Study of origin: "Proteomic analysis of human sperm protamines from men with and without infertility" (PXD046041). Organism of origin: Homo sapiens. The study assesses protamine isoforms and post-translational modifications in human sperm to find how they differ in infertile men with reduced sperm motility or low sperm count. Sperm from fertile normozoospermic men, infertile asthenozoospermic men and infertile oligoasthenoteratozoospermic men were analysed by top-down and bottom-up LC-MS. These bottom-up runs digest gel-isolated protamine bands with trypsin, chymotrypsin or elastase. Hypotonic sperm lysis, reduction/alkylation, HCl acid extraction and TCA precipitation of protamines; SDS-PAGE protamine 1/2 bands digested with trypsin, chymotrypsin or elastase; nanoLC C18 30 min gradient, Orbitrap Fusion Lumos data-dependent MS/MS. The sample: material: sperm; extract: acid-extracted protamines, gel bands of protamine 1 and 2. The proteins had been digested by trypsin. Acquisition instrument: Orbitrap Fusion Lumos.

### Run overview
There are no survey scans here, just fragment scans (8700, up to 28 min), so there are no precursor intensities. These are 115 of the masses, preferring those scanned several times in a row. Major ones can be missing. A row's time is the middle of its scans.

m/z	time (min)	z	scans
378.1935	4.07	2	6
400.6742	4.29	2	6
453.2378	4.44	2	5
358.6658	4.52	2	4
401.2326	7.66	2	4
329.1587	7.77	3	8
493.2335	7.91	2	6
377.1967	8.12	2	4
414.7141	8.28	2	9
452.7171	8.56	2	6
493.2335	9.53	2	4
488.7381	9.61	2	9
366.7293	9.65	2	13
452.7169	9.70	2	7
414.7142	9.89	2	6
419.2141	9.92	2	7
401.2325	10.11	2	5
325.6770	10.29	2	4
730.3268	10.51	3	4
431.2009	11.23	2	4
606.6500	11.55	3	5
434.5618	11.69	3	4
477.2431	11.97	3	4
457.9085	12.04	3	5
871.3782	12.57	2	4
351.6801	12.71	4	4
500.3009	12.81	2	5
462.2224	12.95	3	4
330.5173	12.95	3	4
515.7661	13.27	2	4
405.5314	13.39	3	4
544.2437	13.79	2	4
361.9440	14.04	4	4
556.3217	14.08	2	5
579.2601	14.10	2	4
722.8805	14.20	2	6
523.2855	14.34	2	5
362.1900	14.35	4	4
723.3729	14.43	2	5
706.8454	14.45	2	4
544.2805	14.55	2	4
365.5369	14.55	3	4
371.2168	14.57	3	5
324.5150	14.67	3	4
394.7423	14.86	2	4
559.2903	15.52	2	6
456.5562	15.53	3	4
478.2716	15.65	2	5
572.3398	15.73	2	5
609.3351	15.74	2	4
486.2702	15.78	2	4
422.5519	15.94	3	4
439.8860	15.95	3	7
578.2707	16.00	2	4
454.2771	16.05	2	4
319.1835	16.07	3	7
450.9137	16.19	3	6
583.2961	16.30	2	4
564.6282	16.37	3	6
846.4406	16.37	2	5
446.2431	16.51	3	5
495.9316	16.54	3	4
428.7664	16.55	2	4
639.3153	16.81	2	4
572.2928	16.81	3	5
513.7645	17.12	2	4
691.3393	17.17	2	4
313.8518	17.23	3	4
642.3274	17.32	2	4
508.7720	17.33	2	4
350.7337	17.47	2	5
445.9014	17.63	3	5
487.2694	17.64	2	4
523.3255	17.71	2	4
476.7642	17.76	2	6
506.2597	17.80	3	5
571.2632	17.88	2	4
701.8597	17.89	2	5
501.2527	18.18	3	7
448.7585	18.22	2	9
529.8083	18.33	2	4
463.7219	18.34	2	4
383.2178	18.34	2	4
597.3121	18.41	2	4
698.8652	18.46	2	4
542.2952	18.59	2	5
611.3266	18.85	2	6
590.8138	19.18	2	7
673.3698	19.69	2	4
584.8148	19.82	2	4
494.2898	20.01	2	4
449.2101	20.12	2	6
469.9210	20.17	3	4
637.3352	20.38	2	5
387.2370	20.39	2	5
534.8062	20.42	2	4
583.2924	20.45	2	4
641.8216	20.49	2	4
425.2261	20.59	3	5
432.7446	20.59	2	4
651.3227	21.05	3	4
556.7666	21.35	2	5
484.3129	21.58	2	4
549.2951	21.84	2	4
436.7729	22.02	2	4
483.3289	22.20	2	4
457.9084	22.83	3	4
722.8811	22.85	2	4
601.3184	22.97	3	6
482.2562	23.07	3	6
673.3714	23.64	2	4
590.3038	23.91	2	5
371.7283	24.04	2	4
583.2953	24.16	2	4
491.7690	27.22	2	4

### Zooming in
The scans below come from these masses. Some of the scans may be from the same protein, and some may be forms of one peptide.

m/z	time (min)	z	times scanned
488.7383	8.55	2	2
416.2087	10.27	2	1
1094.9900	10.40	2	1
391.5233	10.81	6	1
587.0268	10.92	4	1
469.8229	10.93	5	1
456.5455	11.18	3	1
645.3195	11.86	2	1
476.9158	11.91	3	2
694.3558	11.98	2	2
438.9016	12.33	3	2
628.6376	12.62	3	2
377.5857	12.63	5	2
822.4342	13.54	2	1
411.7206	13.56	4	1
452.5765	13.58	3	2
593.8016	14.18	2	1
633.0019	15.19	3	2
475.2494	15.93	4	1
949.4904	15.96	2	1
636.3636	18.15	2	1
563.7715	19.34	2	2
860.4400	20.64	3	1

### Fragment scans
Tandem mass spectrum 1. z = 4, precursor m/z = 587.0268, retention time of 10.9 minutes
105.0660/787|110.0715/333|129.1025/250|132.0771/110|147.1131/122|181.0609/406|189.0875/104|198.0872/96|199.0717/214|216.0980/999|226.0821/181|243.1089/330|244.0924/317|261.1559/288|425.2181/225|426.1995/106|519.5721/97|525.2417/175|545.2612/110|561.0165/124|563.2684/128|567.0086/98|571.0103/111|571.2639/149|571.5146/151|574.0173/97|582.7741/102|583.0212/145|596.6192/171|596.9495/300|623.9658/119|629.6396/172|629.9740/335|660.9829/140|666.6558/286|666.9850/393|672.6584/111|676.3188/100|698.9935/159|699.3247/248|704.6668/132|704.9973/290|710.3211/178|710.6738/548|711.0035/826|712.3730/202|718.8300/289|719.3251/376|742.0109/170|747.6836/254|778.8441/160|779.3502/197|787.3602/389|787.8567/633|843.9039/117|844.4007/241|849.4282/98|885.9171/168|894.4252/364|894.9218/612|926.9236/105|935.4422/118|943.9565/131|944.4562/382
Identified fragments:
147.1131: y1 +K
261.1559: y2 +N
712.3730: y6
849.4282: y7 +H
425.2181: y7^2+
719.3251: y12^2+
787.8567: y13^2+ +H
844.4007: y14^2+ +I
563.2684: y14^3+
894.9218: y15^2+ +T
596.9495: y15^3+
944.4562: y16^2+ +V
629.9740: y16^3+
672.6584: y17^3+ +Q
710.6738: y18^3+ +N
216.0980: b2 +SQ
129.1025: y1-18
545.2612: y9-18^2+
710.3211: y12-18^2+
778.8441: y13-18^2+
779.3502: y13-17^2+
885.9171: y15-18^2+
935.4422: y16-18^2+
198.0872: b2-18
199.0717: b2-17
582.7741: p-17^4+
243.1089: internal QN
244.0924: internal QD
110.0715: imm. H
583.0212: p-17^4+ isotope
711.0035: y18^3+ isotope
Plausible peptides:
1. SQNQVTIHSQDQ(deam)EHGHKENK | 45%
2. SQNQVTIHSQ(deam)DQEHGHKENK | 40%
3. SQN(deam)QVTIHSQDQEHGHKENK | 5%
These differ only in where the modification sits.
From: Semenogelin-2 (SEMG2, Q02383)

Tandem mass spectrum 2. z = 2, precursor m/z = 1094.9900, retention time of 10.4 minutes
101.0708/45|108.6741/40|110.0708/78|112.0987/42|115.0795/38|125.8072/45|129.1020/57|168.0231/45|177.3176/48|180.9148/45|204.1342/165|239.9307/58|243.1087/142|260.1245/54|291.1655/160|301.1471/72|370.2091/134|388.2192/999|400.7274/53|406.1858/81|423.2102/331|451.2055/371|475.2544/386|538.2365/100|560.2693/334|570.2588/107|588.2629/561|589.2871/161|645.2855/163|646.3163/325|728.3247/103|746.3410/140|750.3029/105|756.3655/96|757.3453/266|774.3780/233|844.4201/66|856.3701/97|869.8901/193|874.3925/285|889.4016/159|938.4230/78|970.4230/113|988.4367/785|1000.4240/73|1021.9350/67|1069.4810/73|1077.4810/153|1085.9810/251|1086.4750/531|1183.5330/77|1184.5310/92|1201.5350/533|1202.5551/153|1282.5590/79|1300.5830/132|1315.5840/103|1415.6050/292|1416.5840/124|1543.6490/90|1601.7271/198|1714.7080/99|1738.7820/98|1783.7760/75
Identified fragments:
204.1342: y2 +GK
291.1655: y3 +S
388.2192: y4 +P
475.2544: y5 +S
589.2871: y6 +N
646.3163: y7 +G
774.3780: y8 +Q
889.4016: y9 +D
1201.5350: y12 +PSQ
1315.5840: y13 +N
1601.7271: y16 +GTQ
1738.7820: y17 +H
869.8901: y17^2+
938.4230: y18^2+ +H
243.1087: b3 +GGQ
451.2055: b5 +AH
588.2629: b6 +H
645.2855: b7 +G
746.3410: b8 +T
874.3925: b9 +Q
988.4367: b10 +N
1300.5830: b13 +PSQ
1415.6050: b14 +D
1543.6490: b15 +Q
1714.7080: b17 +GN
1021.9350: b21^2+
129.1020: y1-18
370.2091: y4-18
756.3655: y8-18
757.3453: y8-17
1000.4240: y10-17
1183.5330: y12-18
1184.5310: y12-17
570.2588: b6-18
728.3247: b8-18
856.3701: b9-18
970.4230: b10-18
1282.5590: b13-18
1783.7760: b18-18
423.2102: a5
560.2693: a6
1085.9810: p-18^2+
1086.4750: p-17^2+
101.0708: imm. Q
110.0708: imm. H
Plausible peptides:
1. GGQAHHGTQNPSQDQGNSPSGK | 99%
From: Semenogelin-2 (SEMG2, Q02383)

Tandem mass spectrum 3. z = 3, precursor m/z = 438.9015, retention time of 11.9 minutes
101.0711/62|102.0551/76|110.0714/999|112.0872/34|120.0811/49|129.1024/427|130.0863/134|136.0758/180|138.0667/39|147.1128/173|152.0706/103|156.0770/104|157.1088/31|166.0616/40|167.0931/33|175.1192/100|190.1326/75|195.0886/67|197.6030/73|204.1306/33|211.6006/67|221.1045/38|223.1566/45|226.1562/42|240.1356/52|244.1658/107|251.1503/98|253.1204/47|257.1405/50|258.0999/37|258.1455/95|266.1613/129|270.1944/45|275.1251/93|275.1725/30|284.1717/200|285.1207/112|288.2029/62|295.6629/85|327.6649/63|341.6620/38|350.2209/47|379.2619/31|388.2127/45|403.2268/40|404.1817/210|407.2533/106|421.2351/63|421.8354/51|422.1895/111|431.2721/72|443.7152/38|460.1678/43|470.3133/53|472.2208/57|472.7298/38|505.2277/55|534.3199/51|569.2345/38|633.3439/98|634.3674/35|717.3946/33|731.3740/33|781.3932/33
Identified fragments:
147.1128: y1 +K
284.1717: y2 +H
421.2351: y3 +H
534.3199: y4 +I
422.1895: b3 +HFH
211.6006: b3^2+
569.2345: b4 +M(ox)
285.1207: b4^2+
341.6620: b5^2+ +I
781.3932: b6 +V
129.1024: y1-18
130.0863: y1-17
266.1613: y2-18
404.1817: b3-18
257.1405: a2
223.1566: internal IH-28
251.1503: internal IH
275.1251: internal HH
350.2209: internal VIH
388.2127: internal IHH
110.0714: imm. H
120.0811: imm. F
Plausible peptides:
1. HFHM(ox)IVIHHK | 99%
From: Semenogelin-2 (SEMG2, Q02383)

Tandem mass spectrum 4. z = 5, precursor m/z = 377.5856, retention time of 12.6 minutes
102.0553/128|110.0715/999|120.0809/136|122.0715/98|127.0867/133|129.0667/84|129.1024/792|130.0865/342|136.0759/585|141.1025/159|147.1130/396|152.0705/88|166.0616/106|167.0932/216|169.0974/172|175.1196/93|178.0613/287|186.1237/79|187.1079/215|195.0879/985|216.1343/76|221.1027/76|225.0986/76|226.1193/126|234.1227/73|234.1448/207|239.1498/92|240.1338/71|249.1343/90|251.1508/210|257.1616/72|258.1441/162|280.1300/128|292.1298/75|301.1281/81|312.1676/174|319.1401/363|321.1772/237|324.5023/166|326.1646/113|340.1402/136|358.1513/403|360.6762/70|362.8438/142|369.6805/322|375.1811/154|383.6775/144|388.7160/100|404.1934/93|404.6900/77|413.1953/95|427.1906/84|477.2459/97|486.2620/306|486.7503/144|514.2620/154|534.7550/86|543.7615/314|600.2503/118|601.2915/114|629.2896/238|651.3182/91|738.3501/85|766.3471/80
Identified fragments:
147.1130: y1 +K
234.1448: y2 +S
321.1772: y3 +S
324.5023: y8^3+
543.7615: y9^2+ +D
362.8438: y9^3+
195.0879: b2 +GH
358.1513: b3 +Y
600.2503: b5 +QN
129.1024: y1-18
130.0865: y1-17
216.1343: y2-18
477.2459: y8-18^2+
534.7550: y9-18^2+
340.1402: b3-18
167.0932: a2
225.0986: internal HS
292.1298: internal YQ
301.1281: internal HY
514.2620: internal VREE
102.0553: imm. E
110.0715: imm. H
136.0759: imm. Y
Plausible peptides:
1. GHYQNVVDVREEHSSK | 99%
From: Semenogelin-2 (SEMG2, Q02383)

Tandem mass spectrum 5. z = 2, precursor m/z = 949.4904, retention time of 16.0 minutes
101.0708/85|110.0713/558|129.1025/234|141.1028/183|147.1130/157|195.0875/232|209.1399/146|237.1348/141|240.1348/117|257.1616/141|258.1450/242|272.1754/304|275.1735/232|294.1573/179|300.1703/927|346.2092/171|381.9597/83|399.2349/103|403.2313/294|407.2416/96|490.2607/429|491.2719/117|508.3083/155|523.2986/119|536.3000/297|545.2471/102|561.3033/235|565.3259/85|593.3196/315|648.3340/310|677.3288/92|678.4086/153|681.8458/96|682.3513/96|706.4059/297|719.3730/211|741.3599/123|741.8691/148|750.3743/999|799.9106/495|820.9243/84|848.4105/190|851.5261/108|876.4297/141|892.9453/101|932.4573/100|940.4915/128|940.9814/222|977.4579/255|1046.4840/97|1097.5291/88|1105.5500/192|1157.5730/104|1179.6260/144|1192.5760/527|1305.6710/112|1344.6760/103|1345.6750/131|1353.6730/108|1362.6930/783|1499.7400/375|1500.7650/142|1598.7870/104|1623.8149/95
Identified fragments:
147.1130: y1 +K
275.1735: y2 +Q
346.2092: y3 +A
403.2313: y4 +G
490.2607: y5 +S
561.3033: y6 +A
648.3340: y7 +S
719.3730: y8 +A
848.4105: y9 +Q(deam)
977.4579: y10 +E
1105.5500: y11 +K
1192.5760: y12 +S
1305.6710: y13 +L
1362.6930: y14 +G
681.8458: y14^2+
1499.7400: y15 +H
750.3743: y15^2+
1598.7870: y16 +V
799.9106: y16^2+
892.9453: y17^2+ +W
300.1703: b2 +LW
399.2349: b3 +V
536.3000: b4 +H
593.3196: b5 +G
706.4059: b6 +L
1179.6260: b10
1623.8149: b16
876.4297: b17^2+ +Q
129.1025: y1-18
257.1616: y2-18
258.1450: y2-17
1344.6760: y14-18
1345.6750: y14-17
741.3599: y15-18^2+
741.8691: y15-17^2+
272.1754: a2
565.3259: a5
678.4086: a6
940.4915: p-18^2+
940.9814: p-17^2+
195.0875: internal HG
209.1399: internal VH-28
237.1348: internal VH
294.1573: internal VHG
407.2416: internal VHGL
101.0708: imm. Q
110.0713: imm. H
682.3513: y14^2+ isotope
Plausible peptides:
1. LWVHGLSKEQ(deam)ASASGAQK | 99%
From: Semenogelin-2 (SEMG2, Q02383)

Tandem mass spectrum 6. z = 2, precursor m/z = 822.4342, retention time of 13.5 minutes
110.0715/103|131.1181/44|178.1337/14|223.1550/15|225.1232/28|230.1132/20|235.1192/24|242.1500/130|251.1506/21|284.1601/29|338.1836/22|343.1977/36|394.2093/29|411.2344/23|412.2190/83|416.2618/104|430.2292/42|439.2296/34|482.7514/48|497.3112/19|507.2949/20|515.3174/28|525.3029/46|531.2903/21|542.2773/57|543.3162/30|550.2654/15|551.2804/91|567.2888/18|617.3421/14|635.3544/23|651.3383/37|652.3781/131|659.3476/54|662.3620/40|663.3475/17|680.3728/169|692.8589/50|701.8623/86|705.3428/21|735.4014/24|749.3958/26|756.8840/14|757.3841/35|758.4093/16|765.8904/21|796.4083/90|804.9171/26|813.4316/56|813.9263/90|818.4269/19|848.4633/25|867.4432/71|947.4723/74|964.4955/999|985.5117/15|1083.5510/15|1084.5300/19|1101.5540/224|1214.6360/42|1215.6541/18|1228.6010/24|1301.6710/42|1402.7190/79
Identified fragments:
416.2618: y3 +RLQ
531.2903: y4 +D
659.3476: y5 +Q
796.4083: y6 +H
867.4432: y7 +A
964.4955: y8 +P
482.7514: y8^2+
1101.5540: y9 +H
551.2804: y9^2+
1214.6360: y10 +L
1301.6710: y11 +S
651.3383: y11^2+
1402.7190: y12 +T
701.8623: y12^2+
765.8904: y13^2+ +Q
242.1500: b2 +LQ
343.1977: b3 +T
430.2292: b4 +S
543.3162: b5 +L
680.3728: b6 +H
848.4633: b8 +PA
1228.6010: b11 +HQD
692.8589: b12^2+ +R
749.3958: b13^2+ +L
947.4723: y8-17
1083.5510: y9-18
1084.5300: y9-17
542.2773: y9-18^2+
756.8840: y13-18^2+
757.3841: y13-17^2+
225.1232: b2-17
412.2190: b4-18
525.3029: b5-18
662.3620: b6-18
663.3475: b6-17
515.3174: a5
652.3781: a6
813.4316: p-18^2+
813.9263: p-17^2+
223.1550: internal LH-28
230.1132: internal QT
235.1192: internal HP
251.1506: internal LH
338.1836: internal SLH
439.2296: internal TSLH
705.3428: internal PAHQDR
110.0715: imm. H
Plausible peptides:
1. LQTSLHPAHQDRLQ | 99%
From: Semenogelin-2 (SEMG2, Q02383)

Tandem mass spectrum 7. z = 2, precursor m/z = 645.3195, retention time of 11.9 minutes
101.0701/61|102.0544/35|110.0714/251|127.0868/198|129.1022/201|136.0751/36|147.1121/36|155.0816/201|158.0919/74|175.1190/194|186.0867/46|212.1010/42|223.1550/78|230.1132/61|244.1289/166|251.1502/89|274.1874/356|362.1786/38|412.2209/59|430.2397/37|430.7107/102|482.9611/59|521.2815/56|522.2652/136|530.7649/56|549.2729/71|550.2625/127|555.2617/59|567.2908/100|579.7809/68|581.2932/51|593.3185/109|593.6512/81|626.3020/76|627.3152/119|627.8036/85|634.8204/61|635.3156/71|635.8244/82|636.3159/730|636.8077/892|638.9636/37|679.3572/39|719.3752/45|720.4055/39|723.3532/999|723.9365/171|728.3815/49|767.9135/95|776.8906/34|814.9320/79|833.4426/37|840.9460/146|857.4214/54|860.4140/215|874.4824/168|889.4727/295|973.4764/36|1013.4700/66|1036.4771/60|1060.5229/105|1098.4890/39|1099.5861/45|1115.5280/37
Identified fragments:
175.1190: y1 +R
555.2617: y4 +HQD
626.3020: y5 +A
723.3532: y6 +P
362.1786: y6^2+
860.4140: y7 +H
430.7107: y7^2+
1060.5229: y9 +SL
530.7649: y9^2+
581.2932: y10^2+ +T
230.1132: b2 +QT
567.2908: b5 +SLH
1115.5280: b10
158.0919: y1-17
212.1010: b2-18
412.2209: b4-18
549.2729: b5-18
550.2625: b5-17
1098.4890: b10-17
101.0701: a1
636.3159: p-18^2+
636.8077: p-17^2+
223.1550: internal LH-28
251.1502: internal LH
110.0714: imm. H
Plausible peptides:
1. QTSLHPAHQDR | 99%
From: Semenogelin-2 (SEMG2, Q02383)

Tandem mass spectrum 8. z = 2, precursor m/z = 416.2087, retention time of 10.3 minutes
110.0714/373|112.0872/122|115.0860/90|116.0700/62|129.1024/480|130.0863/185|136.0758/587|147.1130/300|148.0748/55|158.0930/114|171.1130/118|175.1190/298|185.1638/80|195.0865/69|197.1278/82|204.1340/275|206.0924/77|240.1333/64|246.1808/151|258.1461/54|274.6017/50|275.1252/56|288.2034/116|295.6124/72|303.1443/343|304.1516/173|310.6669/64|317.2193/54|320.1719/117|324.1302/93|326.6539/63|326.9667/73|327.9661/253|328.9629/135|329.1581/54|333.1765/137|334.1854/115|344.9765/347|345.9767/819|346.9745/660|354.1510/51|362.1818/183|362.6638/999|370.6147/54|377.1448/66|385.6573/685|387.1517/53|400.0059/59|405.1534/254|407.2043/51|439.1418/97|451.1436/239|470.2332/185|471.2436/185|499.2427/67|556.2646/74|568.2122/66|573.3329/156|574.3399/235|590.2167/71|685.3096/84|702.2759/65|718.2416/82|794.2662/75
Identified fragments:
147.1130: y1 +K
333.1765: y3 +GE
470.2332: y4 +H
304.1516: y5^2+ +H
362.1818: b3 +(pyro)-QLH
499.2427: b4 +H
556.2646: b5 +G
685.3096: b6 +E
129.1024: y1-18
130.0863: y1-17
258.1461: y2-18
197.1278: a2
334.1854: a3
471.2436: a4
407.2043: p-18^2+
110.0714: imm. H
Plausible peptides:
1. (pyro)-QLHHGEK | 99%
From: Semenogelin-2 (SEMG2, Q02383)

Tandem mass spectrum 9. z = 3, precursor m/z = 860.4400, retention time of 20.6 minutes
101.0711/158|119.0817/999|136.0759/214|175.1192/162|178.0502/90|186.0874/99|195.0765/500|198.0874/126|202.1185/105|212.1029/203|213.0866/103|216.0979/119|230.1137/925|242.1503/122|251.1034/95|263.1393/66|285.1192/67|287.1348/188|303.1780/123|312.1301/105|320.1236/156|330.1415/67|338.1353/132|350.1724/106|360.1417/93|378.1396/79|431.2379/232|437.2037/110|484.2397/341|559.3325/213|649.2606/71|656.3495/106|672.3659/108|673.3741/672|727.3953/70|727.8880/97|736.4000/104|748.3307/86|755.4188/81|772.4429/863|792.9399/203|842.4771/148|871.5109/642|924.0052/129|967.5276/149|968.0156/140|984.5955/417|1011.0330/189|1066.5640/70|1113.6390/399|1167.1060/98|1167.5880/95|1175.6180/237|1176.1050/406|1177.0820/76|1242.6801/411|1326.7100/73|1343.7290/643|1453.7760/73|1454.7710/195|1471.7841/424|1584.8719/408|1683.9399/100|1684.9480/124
Identified fragments:
175.1192: y1 +R
303.1780: y2 +Q
431.2379: y3 +Q
559.3325: y4 +K
673.3741: y5 +N
772.4429: y6 +V
871.5109: y7 +V
984.5955: y8 +L
1113.6390: y9 +E
1242.6801: y10 +E
1343.7290: y11 +T
672.3659: y11^2+
1471.7841: y12 +Q
736.4000: y12^2+
1584.8719: y13 +L
792.9399: y13^2+
1683.9399: y14 +V
842.4771: y14^2+
924.0052: y15^2+ +Y
967.5276: y16^2+ +S
1011.0330: y17^2+ +S
230.1137: b2 +TQ
287.1348: b3 +G
656.3495: y5-17
755.4188: y6-17
1326.7100: y11-17
1453.7760: y12-18
1454.7710: y12-17
727.3953: y12-18^2+
727.8880: y12-17^2+
212.1029: b2-18
213.0866: b2-17
202.1185: a2
186.0874: internal QG
198.0874: internal SQ-18
216.0979: internal SQ
242.1503: internal LQ
251.1034: internal SY
263.1393: internal YV
320.1236: internal SSY-18
330.1415: internal QGGS
338.1353: internal SSY
350.1724: internal SYV
360.1417: internal TEE
437.2037: internal SSYV
101.0711: imm. Q
136.0759: imm. Y
1684.9480: y14 isotope
Plausible peptides:
1. TQGGSQSSYVLQTEELVVNKQQR | 99%
From: Semenogelin-2 (SEMG2, Q02383)

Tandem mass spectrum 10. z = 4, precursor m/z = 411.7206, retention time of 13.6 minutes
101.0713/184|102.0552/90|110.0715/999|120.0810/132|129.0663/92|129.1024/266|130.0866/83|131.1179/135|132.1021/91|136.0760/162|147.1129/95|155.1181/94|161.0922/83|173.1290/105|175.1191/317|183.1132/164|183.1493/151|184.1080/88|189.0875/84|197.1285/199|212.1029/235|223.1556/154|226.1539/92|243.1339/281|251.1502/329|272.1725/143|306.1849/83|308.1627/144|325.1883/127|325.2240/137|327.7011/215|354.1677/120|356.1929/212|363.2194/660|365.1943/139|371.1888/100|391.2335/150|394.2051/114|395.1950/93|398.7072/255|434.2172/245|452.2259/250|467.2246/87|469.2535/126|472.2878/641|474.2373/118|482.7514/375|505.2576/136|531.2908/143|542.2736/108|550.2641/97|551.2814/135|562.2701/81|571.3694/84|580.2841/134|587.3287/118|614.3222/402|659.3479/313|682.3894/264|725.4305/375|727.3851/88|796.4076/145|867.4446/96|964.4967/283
The same neutral mass as scan 6, in a different charge state and at about the same time. The peaks in common include scan 6's y4, y5, y6, y7, y8, y8^2+ and y9^2+.
Identified fragments:
531.2908: y4
659.3479: y5 +Q
796.4076: y6 +H
398.7072: y6^2+
867.4446: y7 +A
964.4967: y8 +P
482.7514: y8^2+
551.2814: y9^2+ +H
129.0663: y1-18
243.1339: y2-17
474.2373: y8-17^2+
542.2736: y9-18^2+
325.1883: b3-18
434.2172: internal PAHQ
101.0713: imm. Q
110.0715: imm. H
Plausible peptides:
1. LQTSLHPAHQDRLQ | 90%
From: Semenogelin-2 (SEMG2, Q02383)

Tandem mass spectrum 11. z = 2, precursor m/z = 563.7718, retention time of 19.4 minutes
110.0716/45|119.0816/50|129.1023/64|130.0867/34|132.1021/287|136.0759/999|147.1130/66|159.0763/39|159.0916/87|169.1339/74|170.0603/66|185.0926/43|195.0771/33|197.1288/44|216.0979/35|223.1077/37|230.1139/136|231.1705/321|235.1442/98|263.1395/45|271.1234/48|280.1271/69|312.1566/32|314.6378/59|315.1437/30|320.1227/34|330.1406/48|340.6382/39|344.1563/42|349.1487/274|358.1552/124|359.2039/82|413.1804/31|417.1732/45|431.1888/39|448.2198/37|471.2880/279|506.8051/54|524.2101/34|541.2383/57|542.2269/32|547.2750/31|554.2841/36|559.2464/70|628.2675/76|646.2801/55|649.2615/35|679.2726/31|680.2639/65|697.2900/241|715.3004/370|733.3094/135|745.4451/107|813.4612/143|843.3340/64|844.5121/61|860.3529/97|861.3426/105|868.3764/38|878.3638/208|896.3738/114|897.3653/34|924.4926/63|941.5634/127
Relative to scan 9, this peptide measures about 1452.77 Da lighter. Recurring here: scan 9's b2. Shifted by that mass: that scan's y13 to 132.1021 (y1 here), y14 to 231.1705 (y2 here).
Identified fragments:
132.1021: y1 +L
231.1705: y2 +V
230.1139: b2 +TQ
344.1563: b4 +GG
431.1888: b5 +S
559.2464: b6 +Q
646.2801: b7 +S
733.3094: b8 +S
896.3738: b9 +Y
413.1804: b5-18
541.2383: b6-18
628.2675: b7-18
715.3004: b8-18
878.3638: b9-18
868.3764: a9
216.0979: internal SQ
235.1442: internal YV-28
263.1395: internal YV
330.1406: internal QGGS
136.0759: imm. Y
Plausible peptides:
1. TQGGSQSSYVL | 99%
From: Semenogelin-2 (SEMG2, Q02383)

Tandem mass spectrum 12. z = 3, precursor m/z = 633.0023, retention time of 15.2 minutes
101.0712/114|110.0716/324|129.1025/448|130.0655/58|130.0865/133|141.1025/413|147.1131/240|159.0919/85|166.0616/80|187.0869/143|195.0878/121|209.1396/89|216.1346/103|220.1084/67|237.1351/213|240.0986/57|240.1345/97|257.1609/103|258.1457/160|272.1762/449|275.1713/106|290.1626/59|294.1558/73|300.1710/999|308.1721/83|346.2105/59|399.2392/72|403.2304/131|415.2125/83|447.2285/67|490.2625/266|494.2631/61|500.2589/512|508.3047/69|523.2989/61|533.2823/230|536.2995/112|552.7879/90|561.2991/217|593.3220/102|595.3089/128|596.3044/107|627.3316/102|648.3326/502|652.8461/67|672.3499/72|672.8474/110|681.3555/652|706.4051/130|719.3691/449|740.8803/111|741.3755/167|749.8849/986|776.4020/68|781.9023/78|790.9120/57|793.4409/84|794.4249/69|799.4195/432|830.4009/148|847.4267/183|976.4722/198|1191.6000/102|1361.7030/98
Against scan 5, the neutral mass is about 0.98 Da lighter. Recurring here: that scan's y1, y2, y3, y4, y5, y6, y7 and y8. Moved by the same mass, divided by the ion's charge: scan 5's y9 to 847.4267, y10 to 976.4722, y12 to 1191.6000, y14 to 1361.7030, y14^2+ to 681.3555.
Identified fragments:
147.1131: y1 +K
275.1713: y2 +Q
346.2105: y3 +A
403.2304: y4 +G
490.2625: y5 +S
561.2991: y6 +A
648.3326: y7 +S
719.3691: y8 +A
847.4267: y9 +Q
976.4722: y10 +E
552.7879: y11^2+ +K
1191.6000: y12 +S
596.3044: y12^2+
652.8461: y13^2+ +L
1361.7030: y14 +G
681.3555: y14^2+
749.8849: y15^2+ +H
500.2589: y15^3+
799.4195: y16^2+ +V
533.2823: y16^3+
595.3089: y17^3+ +W
300.1710: b2 +LW
399.2392: b3 +V
536.2995: b4 +H
593.3220: b5 +G
706.4051: b6 +L
793.4409: b7 +S
776.4020: b15^2+
129.1025: y1-18
130.0865: y1-17
257.1609: y2-18
258.1457: y2-17
830.4009: y9-17
415.2125: y9-18^2+
672.3499: y14-18^2+
672.8474: y14-17^2+
740.8803: y15-18^2+
741.3755: y15-17^2+
790.9120: y16-17^2+
272.1762: a2
508.3047: a4
627.3316: p-17^3+
195.0878: internal HG
209.1396: internal VH-28
216.1346: internal SK
237.1351: internal VH
294.1558: internal VHG
308.1721: internal HGL
101.0712: imm. Q
110.0716: imm. H
159.0919: imm. W
Plausible peptides:
1. LWVHGLSKEQASASGAQK | 99%
From: Semenogelin-2 (SEMG2, Q02383)

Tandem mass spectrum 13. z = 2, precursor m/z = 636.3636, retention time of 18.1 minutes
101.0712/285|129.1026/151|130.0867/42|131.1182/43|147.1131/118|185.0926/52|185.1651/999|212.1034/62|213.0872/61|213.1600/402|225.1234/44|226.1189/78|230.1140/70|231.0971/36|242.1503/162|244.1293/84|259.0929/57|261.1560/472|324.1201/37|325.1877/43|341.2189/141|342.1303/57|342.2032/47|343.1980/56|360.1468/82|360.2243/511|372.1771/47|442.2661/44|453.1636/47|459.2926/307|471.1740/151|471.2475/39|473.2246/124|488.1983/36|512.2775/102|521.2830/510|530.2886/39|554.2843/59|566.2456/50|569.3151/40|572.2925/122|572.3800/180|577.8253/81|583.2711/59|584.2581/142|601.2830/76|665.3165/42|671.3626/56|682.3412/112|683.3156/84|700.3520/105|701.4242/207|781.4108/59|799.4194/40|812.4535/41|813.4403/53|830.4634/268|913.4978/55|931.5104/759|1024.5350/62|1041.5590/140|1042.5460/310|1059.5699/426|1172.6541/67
Identified fragments:
147.1131: y1 +K
261.1560: y2 +N
360.2243: y3 +V
459.2926: y4 +V
572.3800: y5 +L
701.4242: y6 +E
830.4634: y7 +E
931.5104: y8 +T
1059.5699: y9 +Q
530.2886: y9^2+
1172.6541: y10 +L
213.1600: b2 +VL
341.2189: b3 +Q
442.2661: b4 +T
700.3520: b6 +EE
813.4403: b7 +L
129.1026: y1-18
130.0867: y1-17
244.1293: y2-17
343.1980: y3-17
812.4535: y7-18
913.4978: y8-18
1041.5590: y9-18
1042.5460: y9-17
521.2830: y9-18^2+
577.8253: y10-18^2+
554.2843: b5-17
682.3412: b6-18
185.1651: a2
212.1034: internal QT-18
213.0872: internal TE-18
230.1140: internal QT
231.0971: internal TE
242.1503: internal LQ
259.0929: internal EE
342.2032: internal ELV
372.1771: internal EEL
471.2475: internal EELV
473.2246: internal TEEL
488.1983: internal QTEE
101.0712: imm. Q
Plausible peptides:
1. VLQTEELVVNK | 99%
From: Semenogelin-2 (SEMG2, Q02383)

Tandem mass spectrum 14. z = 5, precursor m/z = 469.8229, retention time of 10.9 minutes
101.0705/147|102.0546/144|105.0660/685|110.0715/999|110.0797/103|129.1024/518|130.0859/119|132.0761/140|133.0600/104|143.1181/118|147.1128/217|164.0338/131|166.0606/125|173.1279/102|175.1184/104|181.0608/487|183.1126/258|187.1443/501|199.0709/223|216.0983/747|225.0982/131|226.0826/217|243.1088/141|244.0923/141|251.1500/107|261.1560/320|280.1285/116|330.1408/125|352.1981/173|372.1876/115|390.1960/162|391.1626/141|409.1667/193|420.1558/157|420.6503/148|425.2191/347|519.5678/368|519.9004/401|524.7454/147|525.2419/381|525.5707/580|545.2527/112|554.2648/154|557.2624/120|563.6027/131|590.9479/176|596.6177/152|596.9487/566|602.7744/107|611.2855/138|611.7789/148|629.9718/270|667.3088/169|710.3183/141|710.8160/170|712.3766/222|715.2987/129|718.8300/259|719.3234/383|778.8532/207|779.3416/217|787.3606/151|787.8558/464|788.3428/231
Identified fragments:
147.1128: y1 +K
261.1560: y2 +N
390.1960: y3 +E
712.3766: y6 +GHK
425.2191: y7^2+ +H
554.2648: y9^2+ +Q(deam)E
611.7789: y10^2+ +D
719.3234: y12^2+ +SQ
787.8558: y13^2+ +H
525.5707: y13^3+
596.9487: y15^3+ +TI
629.9718: y16^3+ +V
216.0983: b2 +SQ
330.1408: b3 +N
557.2624: b5 +QV
545.2527: b14^3+
129.1024: y1-18
130.0859: y1-17
372.1876: y3-18
602.7744: y10-18^2+
710.3183: y12-18^2+
710.8160: y12-17^2+
778.8532: y13-18^2+
779.3416: y13-17^2+
199.0709: b2-17
611.2855: b11-17^2+
225.0982: internal HS
243.1088: internal QN
244.0923: internal QD
251.1500: internal IH
352.1981: internal TIH
101.0705: imm. Q
102.0546: imm. E
110.0715: imm. H
Plausible peptides:
1. SQNQVTIHSQDQ(deam)EHGHKENK | 85%
2. SQNQVTIHSQ(deam)DQEHGHKENK | 10%
These differ only in where the modification sits.
From: Semenogelin-2 (SEMG2, Q02383)

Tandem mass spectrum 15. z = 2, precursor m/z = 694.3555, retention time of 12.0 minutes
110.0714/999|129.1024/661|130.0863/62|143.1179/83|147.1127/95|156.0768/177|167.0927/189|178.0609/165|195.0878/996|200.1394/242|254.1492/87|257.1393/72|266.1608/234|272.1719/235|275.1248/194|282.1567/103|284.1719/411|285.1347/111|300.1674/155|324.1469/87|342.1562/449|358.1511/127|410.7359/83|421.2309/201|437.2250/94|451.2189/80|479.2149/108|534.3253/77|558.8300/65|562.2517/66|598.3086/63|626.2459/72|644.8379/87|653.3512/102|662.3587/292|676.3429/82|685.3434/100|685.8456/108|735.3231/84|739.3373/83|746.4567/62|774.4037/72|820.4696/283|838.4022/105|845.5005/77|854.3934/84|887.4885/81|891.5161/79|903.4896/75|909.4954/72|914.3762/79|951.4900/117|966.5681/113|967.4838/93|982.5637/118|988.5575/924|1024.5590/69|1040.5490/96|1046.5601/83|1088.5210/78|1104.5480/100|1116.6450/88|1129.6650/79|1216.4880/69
Relative to scan 3, this peptide measures about 73.01 Da heavier. Recurring here: that scan's y1, y2 and y3. Moved by the same mass: scan 3's b6 to 854.3934 (b7 here).
Identified fragments:
147.1127: y1 +K
284.1719: y2 +H
421.2309: y3 +H
909.4954: y7
1046.5601: y8 +H
195.0878: b2 +GH
342.1562: b3 +F
479.2149: b4 +H
854.3934: b7 +M(diox)IV
967.4838: b8 +I
1104.5480: b9 +H
129.1024: y1-18
130.0863: y1-17
266.1608: y2-18
324.1469: b3-18
167.0927: a2
451.2189: a4
685.8456: p-17^2+
257.1393: internal HF-28
275.1248: internal HH
285.1347: internal HF
110.0714: imm. H
Plausible peptides:
1. GHFHM(diox)IVIHHK | 90%
From: Semenogelin-2 (SEMG2, Q02383)

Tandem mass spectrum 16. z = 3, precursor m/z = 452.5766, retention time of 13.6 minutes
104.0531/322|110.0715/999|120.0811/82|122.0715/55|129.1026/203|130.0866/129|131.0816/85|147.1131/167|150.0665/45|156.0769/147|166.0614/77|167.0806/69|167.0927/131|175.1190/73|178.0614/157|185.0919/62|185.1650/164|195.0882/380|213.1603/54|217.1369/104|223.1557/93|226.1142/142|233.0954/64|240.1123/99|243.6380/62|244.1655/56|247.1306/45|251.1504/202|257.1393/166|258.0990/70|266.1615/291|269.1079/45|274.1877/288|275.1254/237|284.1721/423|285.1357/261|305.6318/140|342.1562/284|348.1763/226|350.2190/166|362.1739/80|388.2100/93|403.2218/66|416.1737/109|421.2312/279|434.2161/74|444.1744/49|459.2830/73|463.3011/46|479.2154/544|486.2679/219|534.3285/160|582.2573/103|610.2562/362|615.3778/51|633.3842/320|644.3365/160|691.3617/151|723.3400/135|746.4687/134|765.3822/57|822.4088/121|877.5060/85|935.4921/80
Compared with scan 15, the neutral mass is about 31.99 Da lighter. Shared peaks include that scan's b2, b3, b4, y1, y2 and y3. Moved by the same mass: that scan's b7 to 822.4088, b8 to 935.4921, y7 to 877.5060.
Identified fragments:
147.1131: y1 +K
284.1721: y2 +H
421.2312: y3 +H
633.3842: y5 +VI
746.4687: y6 +I
877.5060: y7 +M
195.0882: b2 +GH
342.1562: b3 +F
479.2154: b4 +H
240.1123: b4^2+
610.2562: b5 +M
305.6318: b5^2+
723.3400: b6 +I
362.1739: b6^2+
822.4088: b7 +V
935.4921: b8 +I
129.1026: y1-18
130.0866: y1-17
266.1615: y2-18
403.2218: y3-18
167.0927: a2
582.2573: a5
185.1650: internal IV-28
213.1603: internal IV
223.1557: internal IH-28
247.1306: internal HH-28
251.1504: internal IH
257.1393: internal HF-28
269.1079: internal HM
275.1254: internal HH
285.1357: internal HF
350.2190: internal VIH
388.2100: internal IHH
416.1737: internal FHM
463.3011: internal IVIH
104.0531: imm. M
110.0715: imm. H
120.0811: imm. F
Plausible peptides:
1. GHFHMIVIHHK | 99%
From: Semenogelin-2 (SEMG2, Q02383)

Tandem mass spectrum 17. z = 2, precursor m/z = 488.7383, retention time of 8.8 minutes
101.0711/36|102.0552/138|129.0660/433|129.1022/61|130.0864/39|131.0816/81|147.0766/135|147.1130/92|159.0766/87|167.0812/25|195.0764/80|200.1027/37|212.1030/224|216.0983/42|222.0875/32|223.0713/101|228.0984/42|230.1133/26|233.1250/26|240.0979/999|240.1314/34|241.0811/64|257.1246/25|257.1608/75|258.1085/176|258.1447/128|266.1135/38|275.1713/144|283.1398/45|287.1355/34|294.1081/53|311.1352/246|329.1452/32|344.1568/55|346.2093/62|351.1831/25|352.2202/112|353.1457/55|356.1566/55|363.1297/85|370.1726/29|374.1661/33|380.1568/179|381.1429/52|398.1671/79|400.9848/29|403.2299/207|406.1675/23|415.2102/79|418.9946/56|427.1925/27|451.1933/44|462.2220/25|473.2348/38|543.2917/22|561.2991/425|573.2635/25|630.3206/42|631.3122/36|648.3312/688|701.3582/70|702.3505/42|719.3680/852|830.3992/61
Relative to scan 12, the neutral mass is about 920.52 Da lighter. The peaks in common include scan 12's y1, y2, y3, y4, y6, y7 and y8.
Identified fragments:
147.1130: y1 +K
275.1713: y2 +Q
346.2093: y3 +A
403.2299: y4 +G
561.2991: y6 +AS
648.3312: y7 +S
719.3680: y8 +A
258.1085: b2 +EQ
329.1452: b3 +A
129.1022: y1-18
130.0864: y1-17
257.1608: y2-18
258.1447: y2-17
473.2348: y5-17
543.2917: y6-18
630.3206: y7-18
701.3582: y8-18
351.1831: y8-18^2+
830.3992: y9-17
415.2102: y9-18^2+
240.0979: b2-18
241.0811: b2-17
311.1352: b3-18
398.1671: b4-18
102.0552: a1
230.1133: a2
129.0660: internal GA
131.0816: internal AS-28
159.0766: internal AS
200.1027: internal QA
216.0983: internal ASG
257.1246: internal GAQ
287.1355: internal QAS
344.1568: internal SGAQ
101.0711: imm. Q
Plausible peptides:
1. EQASASGAQK | 99%
From: Semenogelin-2 (SEMG2, Q02383)

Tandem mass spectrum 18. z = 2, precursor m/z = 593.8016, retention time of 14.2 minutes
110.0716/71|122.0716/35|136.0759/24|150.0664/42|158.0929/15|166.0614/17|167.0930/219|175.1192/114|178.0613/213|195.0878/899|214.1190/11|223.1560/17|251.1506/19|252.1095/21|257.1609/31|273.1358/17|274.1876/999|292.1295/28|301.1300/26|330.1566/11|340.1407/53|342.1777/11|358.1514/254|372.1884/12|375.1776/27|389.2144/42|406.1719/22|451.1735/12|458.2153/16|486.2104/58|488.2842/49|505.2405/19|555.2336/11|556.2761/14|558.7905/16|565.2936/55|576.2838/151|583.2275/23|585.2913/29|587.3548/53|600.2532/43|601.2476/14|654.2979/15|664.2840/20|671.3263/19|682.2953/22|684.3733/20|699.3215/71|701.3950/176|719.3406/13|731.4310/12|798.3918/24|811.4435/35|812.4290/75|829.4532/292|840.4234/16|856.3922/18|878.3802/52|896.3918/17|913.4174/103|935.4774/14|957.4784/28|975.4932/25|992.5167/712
Relative to scan 4, the neutral mass is about 697.30 Da lighter. Shared peaks include that scan's b2, b3 and b5.
Identified fragments:
175.1192: y1 +R
274.1876: y2 +V
389.2144: y3 +D
488.2842: y4 +V
587.3548: y5 +V
701.3950: y6 +N
829.4532: y7 +Q
992.5167: y8 +Y
565.2936: y9^2+ +H
195.0878: b2 +GH
358.1514: b3 +Y
486.2104: b4 +Q
600.2532: b5 +N
699.3215: b6 +V
798.3918: b7 +V
913.4174: b8 +D
158.0929: y1-17
257.1609: y2-17
372.1884: y3-17
684.3733: y6-17
811.4435: y7-18
812.4290: y7-17
975.4932: y8-17
340.1407: b3-18
583.2275: b5-17
682.2953: b6-17
896.3918: b8-17
167.0930: a2
330.1566: a3
458.2153: a4
671.3263: a6
585.2913: p-17^2+
214.1190: internal NV
273.1358: internal HY-28
292.1295: internal YQ
301.1300: internal HY
342.1777: internal QNV
406.1719: internal YQN
505.2405: internal YQNV
110.0716: imm. H
136.0759: imm. Y
Plausible peptides:
1. GHYQNVVDVR | 99%
From: Semenogelin-2 (SEMG2, Q02383)

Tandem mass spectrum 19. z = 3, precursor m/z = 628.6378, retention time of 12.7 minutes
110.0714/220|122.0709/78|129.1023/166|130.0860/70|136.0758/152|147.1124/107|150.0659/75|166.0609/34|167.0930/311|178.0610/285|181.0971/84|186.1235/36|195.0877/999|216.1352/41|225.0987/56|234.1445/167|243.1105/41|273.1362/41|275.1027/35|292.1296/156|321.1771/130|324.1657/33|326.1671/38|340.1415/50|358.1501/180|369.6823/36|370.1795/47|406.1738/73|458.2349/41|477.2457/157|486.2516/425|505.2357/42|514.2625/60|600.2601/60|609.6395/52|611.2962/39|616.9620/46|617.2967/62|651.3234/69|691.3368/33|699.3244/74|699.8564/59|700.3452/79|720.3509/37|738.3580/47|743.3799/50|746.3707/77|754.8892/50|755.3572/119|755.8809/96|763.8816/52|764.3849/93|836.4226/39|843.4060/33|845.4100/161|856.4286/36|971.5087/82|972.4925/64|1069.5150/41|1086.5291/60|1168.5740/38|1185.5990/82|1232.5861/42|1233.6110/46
The same neutral mass as scan 4, in a different charge state and at about the same time. Shared peaks include scan 4's b2, b3, b5, y1, y2 and y3.
Identified fragments:
147.1124: y1 +K
234.1445: y2 +S
321.1771: y3 +S
458.2349: y4 +H
971.5087: y8
486.2516: y8^2+
1086.5291: y9 +D
1185.5990: y10 +V
699.8564: y12^2+ +NV
763.8816: y13^2+ +Q
845.4100: y14^2+ +Y
195.0877: b2 +GH
358.1501: b3 +Y
600.2601: b5 +QN
699.3244: b6 +V
1168.5740: b10
129.1023: y1-18
130.0860: y1-17
216.1352: y2-18
477.2457: y8-18^2+
691.3368: y12-17^2+
754.8892: y13-18^2+
755.3572: y13-17^2+
836.4226: y14-18^2+
340.1415: b3-18
167.0930: a2
225.0987: internal HS
243.1105: internal QN
292.1296: internal YQ
406.1738: internal YQN
514.2625: internal VREE
110.0714: imm. H
136.0758: imm. Y
764.3849: y13^2+ isotope
Plausible peptides:
1. GHYQNVVDVREEHSSK | 99%
From: Semenogelin-2 (SEMG2, Q02383)

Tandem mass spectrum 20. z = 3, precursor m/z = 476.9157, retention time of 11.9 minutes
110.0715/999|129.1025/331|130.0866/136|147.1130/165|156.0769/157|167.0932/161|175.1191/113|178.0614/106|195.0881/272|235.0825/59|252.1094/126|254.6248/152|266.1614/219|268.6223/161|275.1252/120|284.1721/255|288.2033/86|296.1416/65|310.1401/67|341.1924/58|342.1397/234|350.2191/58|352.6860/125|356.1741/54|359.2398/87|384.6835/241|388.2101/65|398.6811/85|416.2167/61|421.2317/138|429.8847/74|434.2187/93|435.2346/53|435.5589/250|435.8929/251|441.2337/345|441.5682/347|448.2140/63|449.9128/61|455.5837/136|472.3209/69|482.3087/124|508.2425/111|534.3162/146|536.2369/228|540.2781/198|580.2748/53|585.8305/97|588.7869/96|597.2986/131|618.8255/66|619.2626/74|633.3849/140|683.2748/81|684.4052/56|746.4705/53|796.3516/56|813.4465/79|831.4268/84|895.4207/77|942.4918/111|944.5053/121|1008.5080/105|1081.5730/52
Identified fragments:
147.1130: y1 +K
284.1721: y2 +H
421.2317: y3 +H
534.3162: y4 +I
633.3849: y5 +V
746.4705: y6 +I
252.1094: b2 +GH(cam)
536.2369: b4 +FH
268.6223: b4^2+
683.2748: b5 +M(ox)
342.1397: b5^2+
796.3516: b6 +I
398.6811: b6^2+
895.4207: b7 +V
448.2140: b7^2+
1008.5080: b8 +I
129.1025: y1-18
130.0866: y1-17
266.1614: y2-18
831.4268: b7-64
944.5053: b8-64
1081.5730: b9-64
508.2425: a4
455.5837: p-64^3+
350.2191: internal VIH
388.2101: internal IHH
110.0715: imm. H
Plausible peptides:
1. GH(cam)FHM(ox)IVIHHK | 40%
2. GHFH(cam)M(ox)IVIHHK | 30%
These differ only in where the modification sits.
From: Semenogelin-2 (SEMG2, Q02383), if the peptide is right

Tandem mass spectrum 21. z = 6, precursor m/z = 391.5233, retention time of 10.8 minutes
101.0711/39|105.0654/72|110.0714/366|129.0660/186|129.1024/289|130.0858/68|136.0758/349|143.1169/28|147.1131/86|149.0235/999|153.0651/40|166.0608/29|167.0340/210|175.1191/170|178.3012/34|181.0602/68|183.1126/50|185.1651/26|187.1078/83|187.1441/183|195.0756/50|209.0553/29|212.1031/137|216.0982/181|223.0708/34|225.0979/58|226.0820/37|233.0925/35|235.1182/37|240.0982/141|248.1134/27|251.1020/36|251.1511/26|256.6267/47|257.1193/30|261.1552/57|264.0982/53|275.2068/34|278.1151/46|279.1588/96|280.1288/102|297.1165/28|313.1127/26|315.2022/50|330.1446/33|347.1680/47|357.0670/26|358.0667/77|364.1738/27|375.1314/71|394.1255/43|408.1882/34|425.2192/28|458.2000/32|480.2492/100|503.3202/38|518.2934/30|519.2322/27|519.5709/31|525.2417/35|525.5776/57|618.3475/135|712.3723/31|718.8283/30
Relative to scan 14, the neutral mass is about 0.98 Da lighter. The peaks in common include that scan's b2, b3, y1, y2, y6 and y7^2+. Moved by the same mass, divided by the ion's charge: that scan's y12^2+ to 718.8283, y13^3+ to 525.2417.
Identified fragments:
147.1131: y1 +K
261.1552: y2 +N
518.2934: y4 +KE
712.3723: y6 +GH
425.2192: y7^2+ +H
718.8283: y12^2+
525.2417: y13^3+ +H
216.0982: b2 +SQ
330.1446: b3 +N
458.2000: b4 +Q
129.1024: y1-18
130.0858: y1-17
313.1127: b3-17
101.0711: imm. Q
110.0714: imm. H
525.5776: y13^3+ isotope
Plausible peptides:
1. SQNQVTIHSQDQEHGHKENK | 99%
From: Semenogelin-2 (SEMG2, Q02383)

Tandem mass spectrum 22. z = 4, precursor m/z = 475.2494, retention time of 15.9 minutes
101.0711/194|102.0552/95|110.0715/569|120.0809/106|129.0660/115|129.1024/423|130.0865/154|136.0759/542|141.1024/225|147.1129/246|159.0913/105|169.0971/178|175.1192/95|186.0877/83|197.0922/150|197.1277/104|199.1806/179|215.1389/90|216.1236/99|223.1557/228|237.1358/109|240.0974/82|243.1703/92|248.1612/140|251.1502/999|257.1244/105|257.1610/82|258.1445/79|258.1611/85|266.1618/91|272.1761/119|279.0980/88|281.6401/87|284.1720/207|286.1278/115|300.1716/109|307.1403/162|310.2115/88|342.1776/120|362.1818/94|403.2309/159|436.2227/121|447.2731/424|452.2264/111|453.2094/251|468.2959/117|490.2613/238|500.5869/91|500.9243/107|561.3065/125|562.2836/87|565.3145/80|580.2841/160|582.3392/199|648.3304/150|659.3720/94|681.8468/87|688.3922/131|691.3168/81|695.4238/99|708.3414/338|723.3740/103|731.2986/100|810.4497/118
The same neutral mass as scan 5, in a different charge state and at about the same time. Recurring here: that scan's b2, y1, y4, y5, y6, y7 and y14^2+.
Identified fragments:
147.1129: y1 +K
403.2309: y4 +GAQ
490.2613: y5 +S
561.3065: y6 +A
648.3304: y7 +S
681.8468: y14^2+
500.5869: y15^3+ +H
300.1716: b2 +LW
129.1024: y1-18
130.0865: y1-17
257.1610: y2-18
258.1445: y2-17
688.3922: b6-18
272.1761: a2
257.1244: internal GAQ
101.0711: imm. Q
102.0552: imm. E
110.0715: imm. H
159.0913: imm. W
500.9243: y15^3+ isotope
Plausible peptides:
1. LWVHGLSKEQ(deam)ASASGAQK | 85%
From: Semenogelin-2 (SEMG2, Q02383)

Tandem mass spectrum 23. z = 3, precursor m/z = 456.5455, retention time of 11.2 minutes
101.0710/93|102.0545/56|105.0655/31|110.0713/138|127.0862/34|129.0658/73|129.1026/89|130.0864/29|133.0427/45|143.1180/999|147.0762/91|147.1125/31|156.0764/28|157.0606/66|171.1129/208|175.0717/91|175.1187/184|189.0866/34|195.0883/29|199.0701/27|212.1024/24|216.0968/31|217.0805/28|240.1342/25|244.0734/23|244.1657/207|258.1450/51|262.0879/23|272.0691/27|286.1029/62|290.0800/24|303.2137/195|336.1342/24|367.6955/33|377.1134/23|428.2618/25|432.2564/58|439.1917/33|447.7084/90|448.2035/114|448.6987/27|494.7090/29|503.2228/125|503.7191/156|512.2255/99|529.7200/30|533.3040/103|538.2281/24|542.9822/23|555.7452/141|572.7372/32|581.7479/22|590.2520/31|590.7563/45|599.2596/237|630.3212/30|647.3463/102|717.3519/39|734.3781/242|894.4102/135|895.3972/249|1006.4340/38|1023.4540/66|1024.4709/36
Identified fragments:
175.1187: y1 +R
303.2137: y2 +K
432.2564: y3 +E
533.3040: y4 +T
647.3463: y5 +N
734.3781: y6 +S
367.6955: y6^2+
894.4102: y7 +C(cam)
447.7084: y7^2+
1023.4540: y8 +Q(deam)
512.2255: y8^2+
555.7452: y9^2+ +S
599.2596: y10^2+ +S
171.1129: b2 +GL
258.1450: b3 +S
630.3212: y5-17
717.3519: y6-17
439.1917: y7-17^2+
1006.4340: y8-17
503.2228: y8-18^2+
503.7191: y8-17^2+
590.2520: y10-18^2+
240.1342: b3-18
143.1180: a2
147.0762: internal SS-28
157.0606: internal SS-18
175.0717: internal SS
189.0866: internal SQ(deam)-28
199.0701: internal SQ(deam)-18
216.0968: internal NT
217.0805: internal SQ(deam)
262.0879: internal Q(deam)C(cam)-28
290.0800: internal Q(deam)C(cam)
377.1134: internal SQ(deam)C(cam)
102.0545: imm. E
133.0427: imm. C(cam)
Plausible peptides:
1. GLSSQ(deam)C(cam)SNTEKR | 99%
From: Semenogelin-2 (SEMG2, Q02383)

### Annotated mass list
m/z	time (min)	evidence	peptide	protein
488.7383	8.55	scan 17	EQASASGAQK	SEMG2
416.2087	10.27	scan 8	(pyro)-QLHHGEK	SEMG2
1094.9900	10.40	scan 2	GGQAHHGTQNPSQDQGNSPSGK	SEMG2
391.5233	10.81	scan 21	SQNQVTIHSQDQEHGHKENK	SEMG2
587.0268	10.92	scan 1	SQNQVTIHSQDQ(deam)EHGHKENK (site uncertain)	SEMG2
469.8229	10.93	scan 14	SQNQVTIHSQDQ(deam)EHGHKENK (site uncertain)	SEMG2
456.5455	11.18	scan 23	GLSSQ(deam)C(cam)SNTEKR	SEMG2
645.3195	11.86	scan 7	QTSLHPAHQDR	SEMG2
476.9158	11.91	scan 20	GH(cam)FHM(ox)IVIHHK (only a guess)	SEMG2, if the peptide is right
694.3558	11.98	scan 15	GHFHM(diox)IVIHHK	SEMG2
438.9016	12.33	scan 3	HFHM(ox)IVIHHK	SEMG2
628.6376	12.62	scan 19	GHYQNVVDVREEHSSK	SEMG2
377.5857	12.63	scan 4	GHYQNVVDVREEHSSK	SEMG2
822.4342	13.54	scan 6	LQTSLHPAHQDRLQ	SEMG2
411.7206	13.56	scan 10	LQTSLHPAHQDRLQ	SEMG2
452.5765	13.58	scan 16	GHFHMIVIHHK	SEMG2
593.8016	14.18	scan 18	GHYQNVVDVR	SEMG2
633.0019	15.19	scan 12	LWVHGLSKEQASASGAQK	SEMG2
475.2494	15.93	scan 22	LWVHGLSKEQ(deam)ASASGAQK	SEMG2
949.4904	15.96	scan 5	LWVHGLSKEQ(deam)ASASGAQK	SEMG2
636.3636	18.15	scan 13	VLQTEELVVNK	SEMG2
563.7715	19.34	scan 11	TQGGSQSSYVL	SEMG2
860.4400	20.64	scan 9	TQGGSQSSYVLQTEELVVNKQQR	SEMG2

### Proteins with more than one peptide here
- Scans 1, 2, 3, 4, 5, 6, 7, 8, 9, 10, 11, 12, 13, 14, 15, 16, 17, 18, 19, 21, 22 and 23: 15 peptides of Semenogelin-2 (SEMG2, Q02383). These scans cover residues 121-183, 186-208, 218-247, 297-303 and 326-345 of its 582 residues. Scan 20 may belong here too.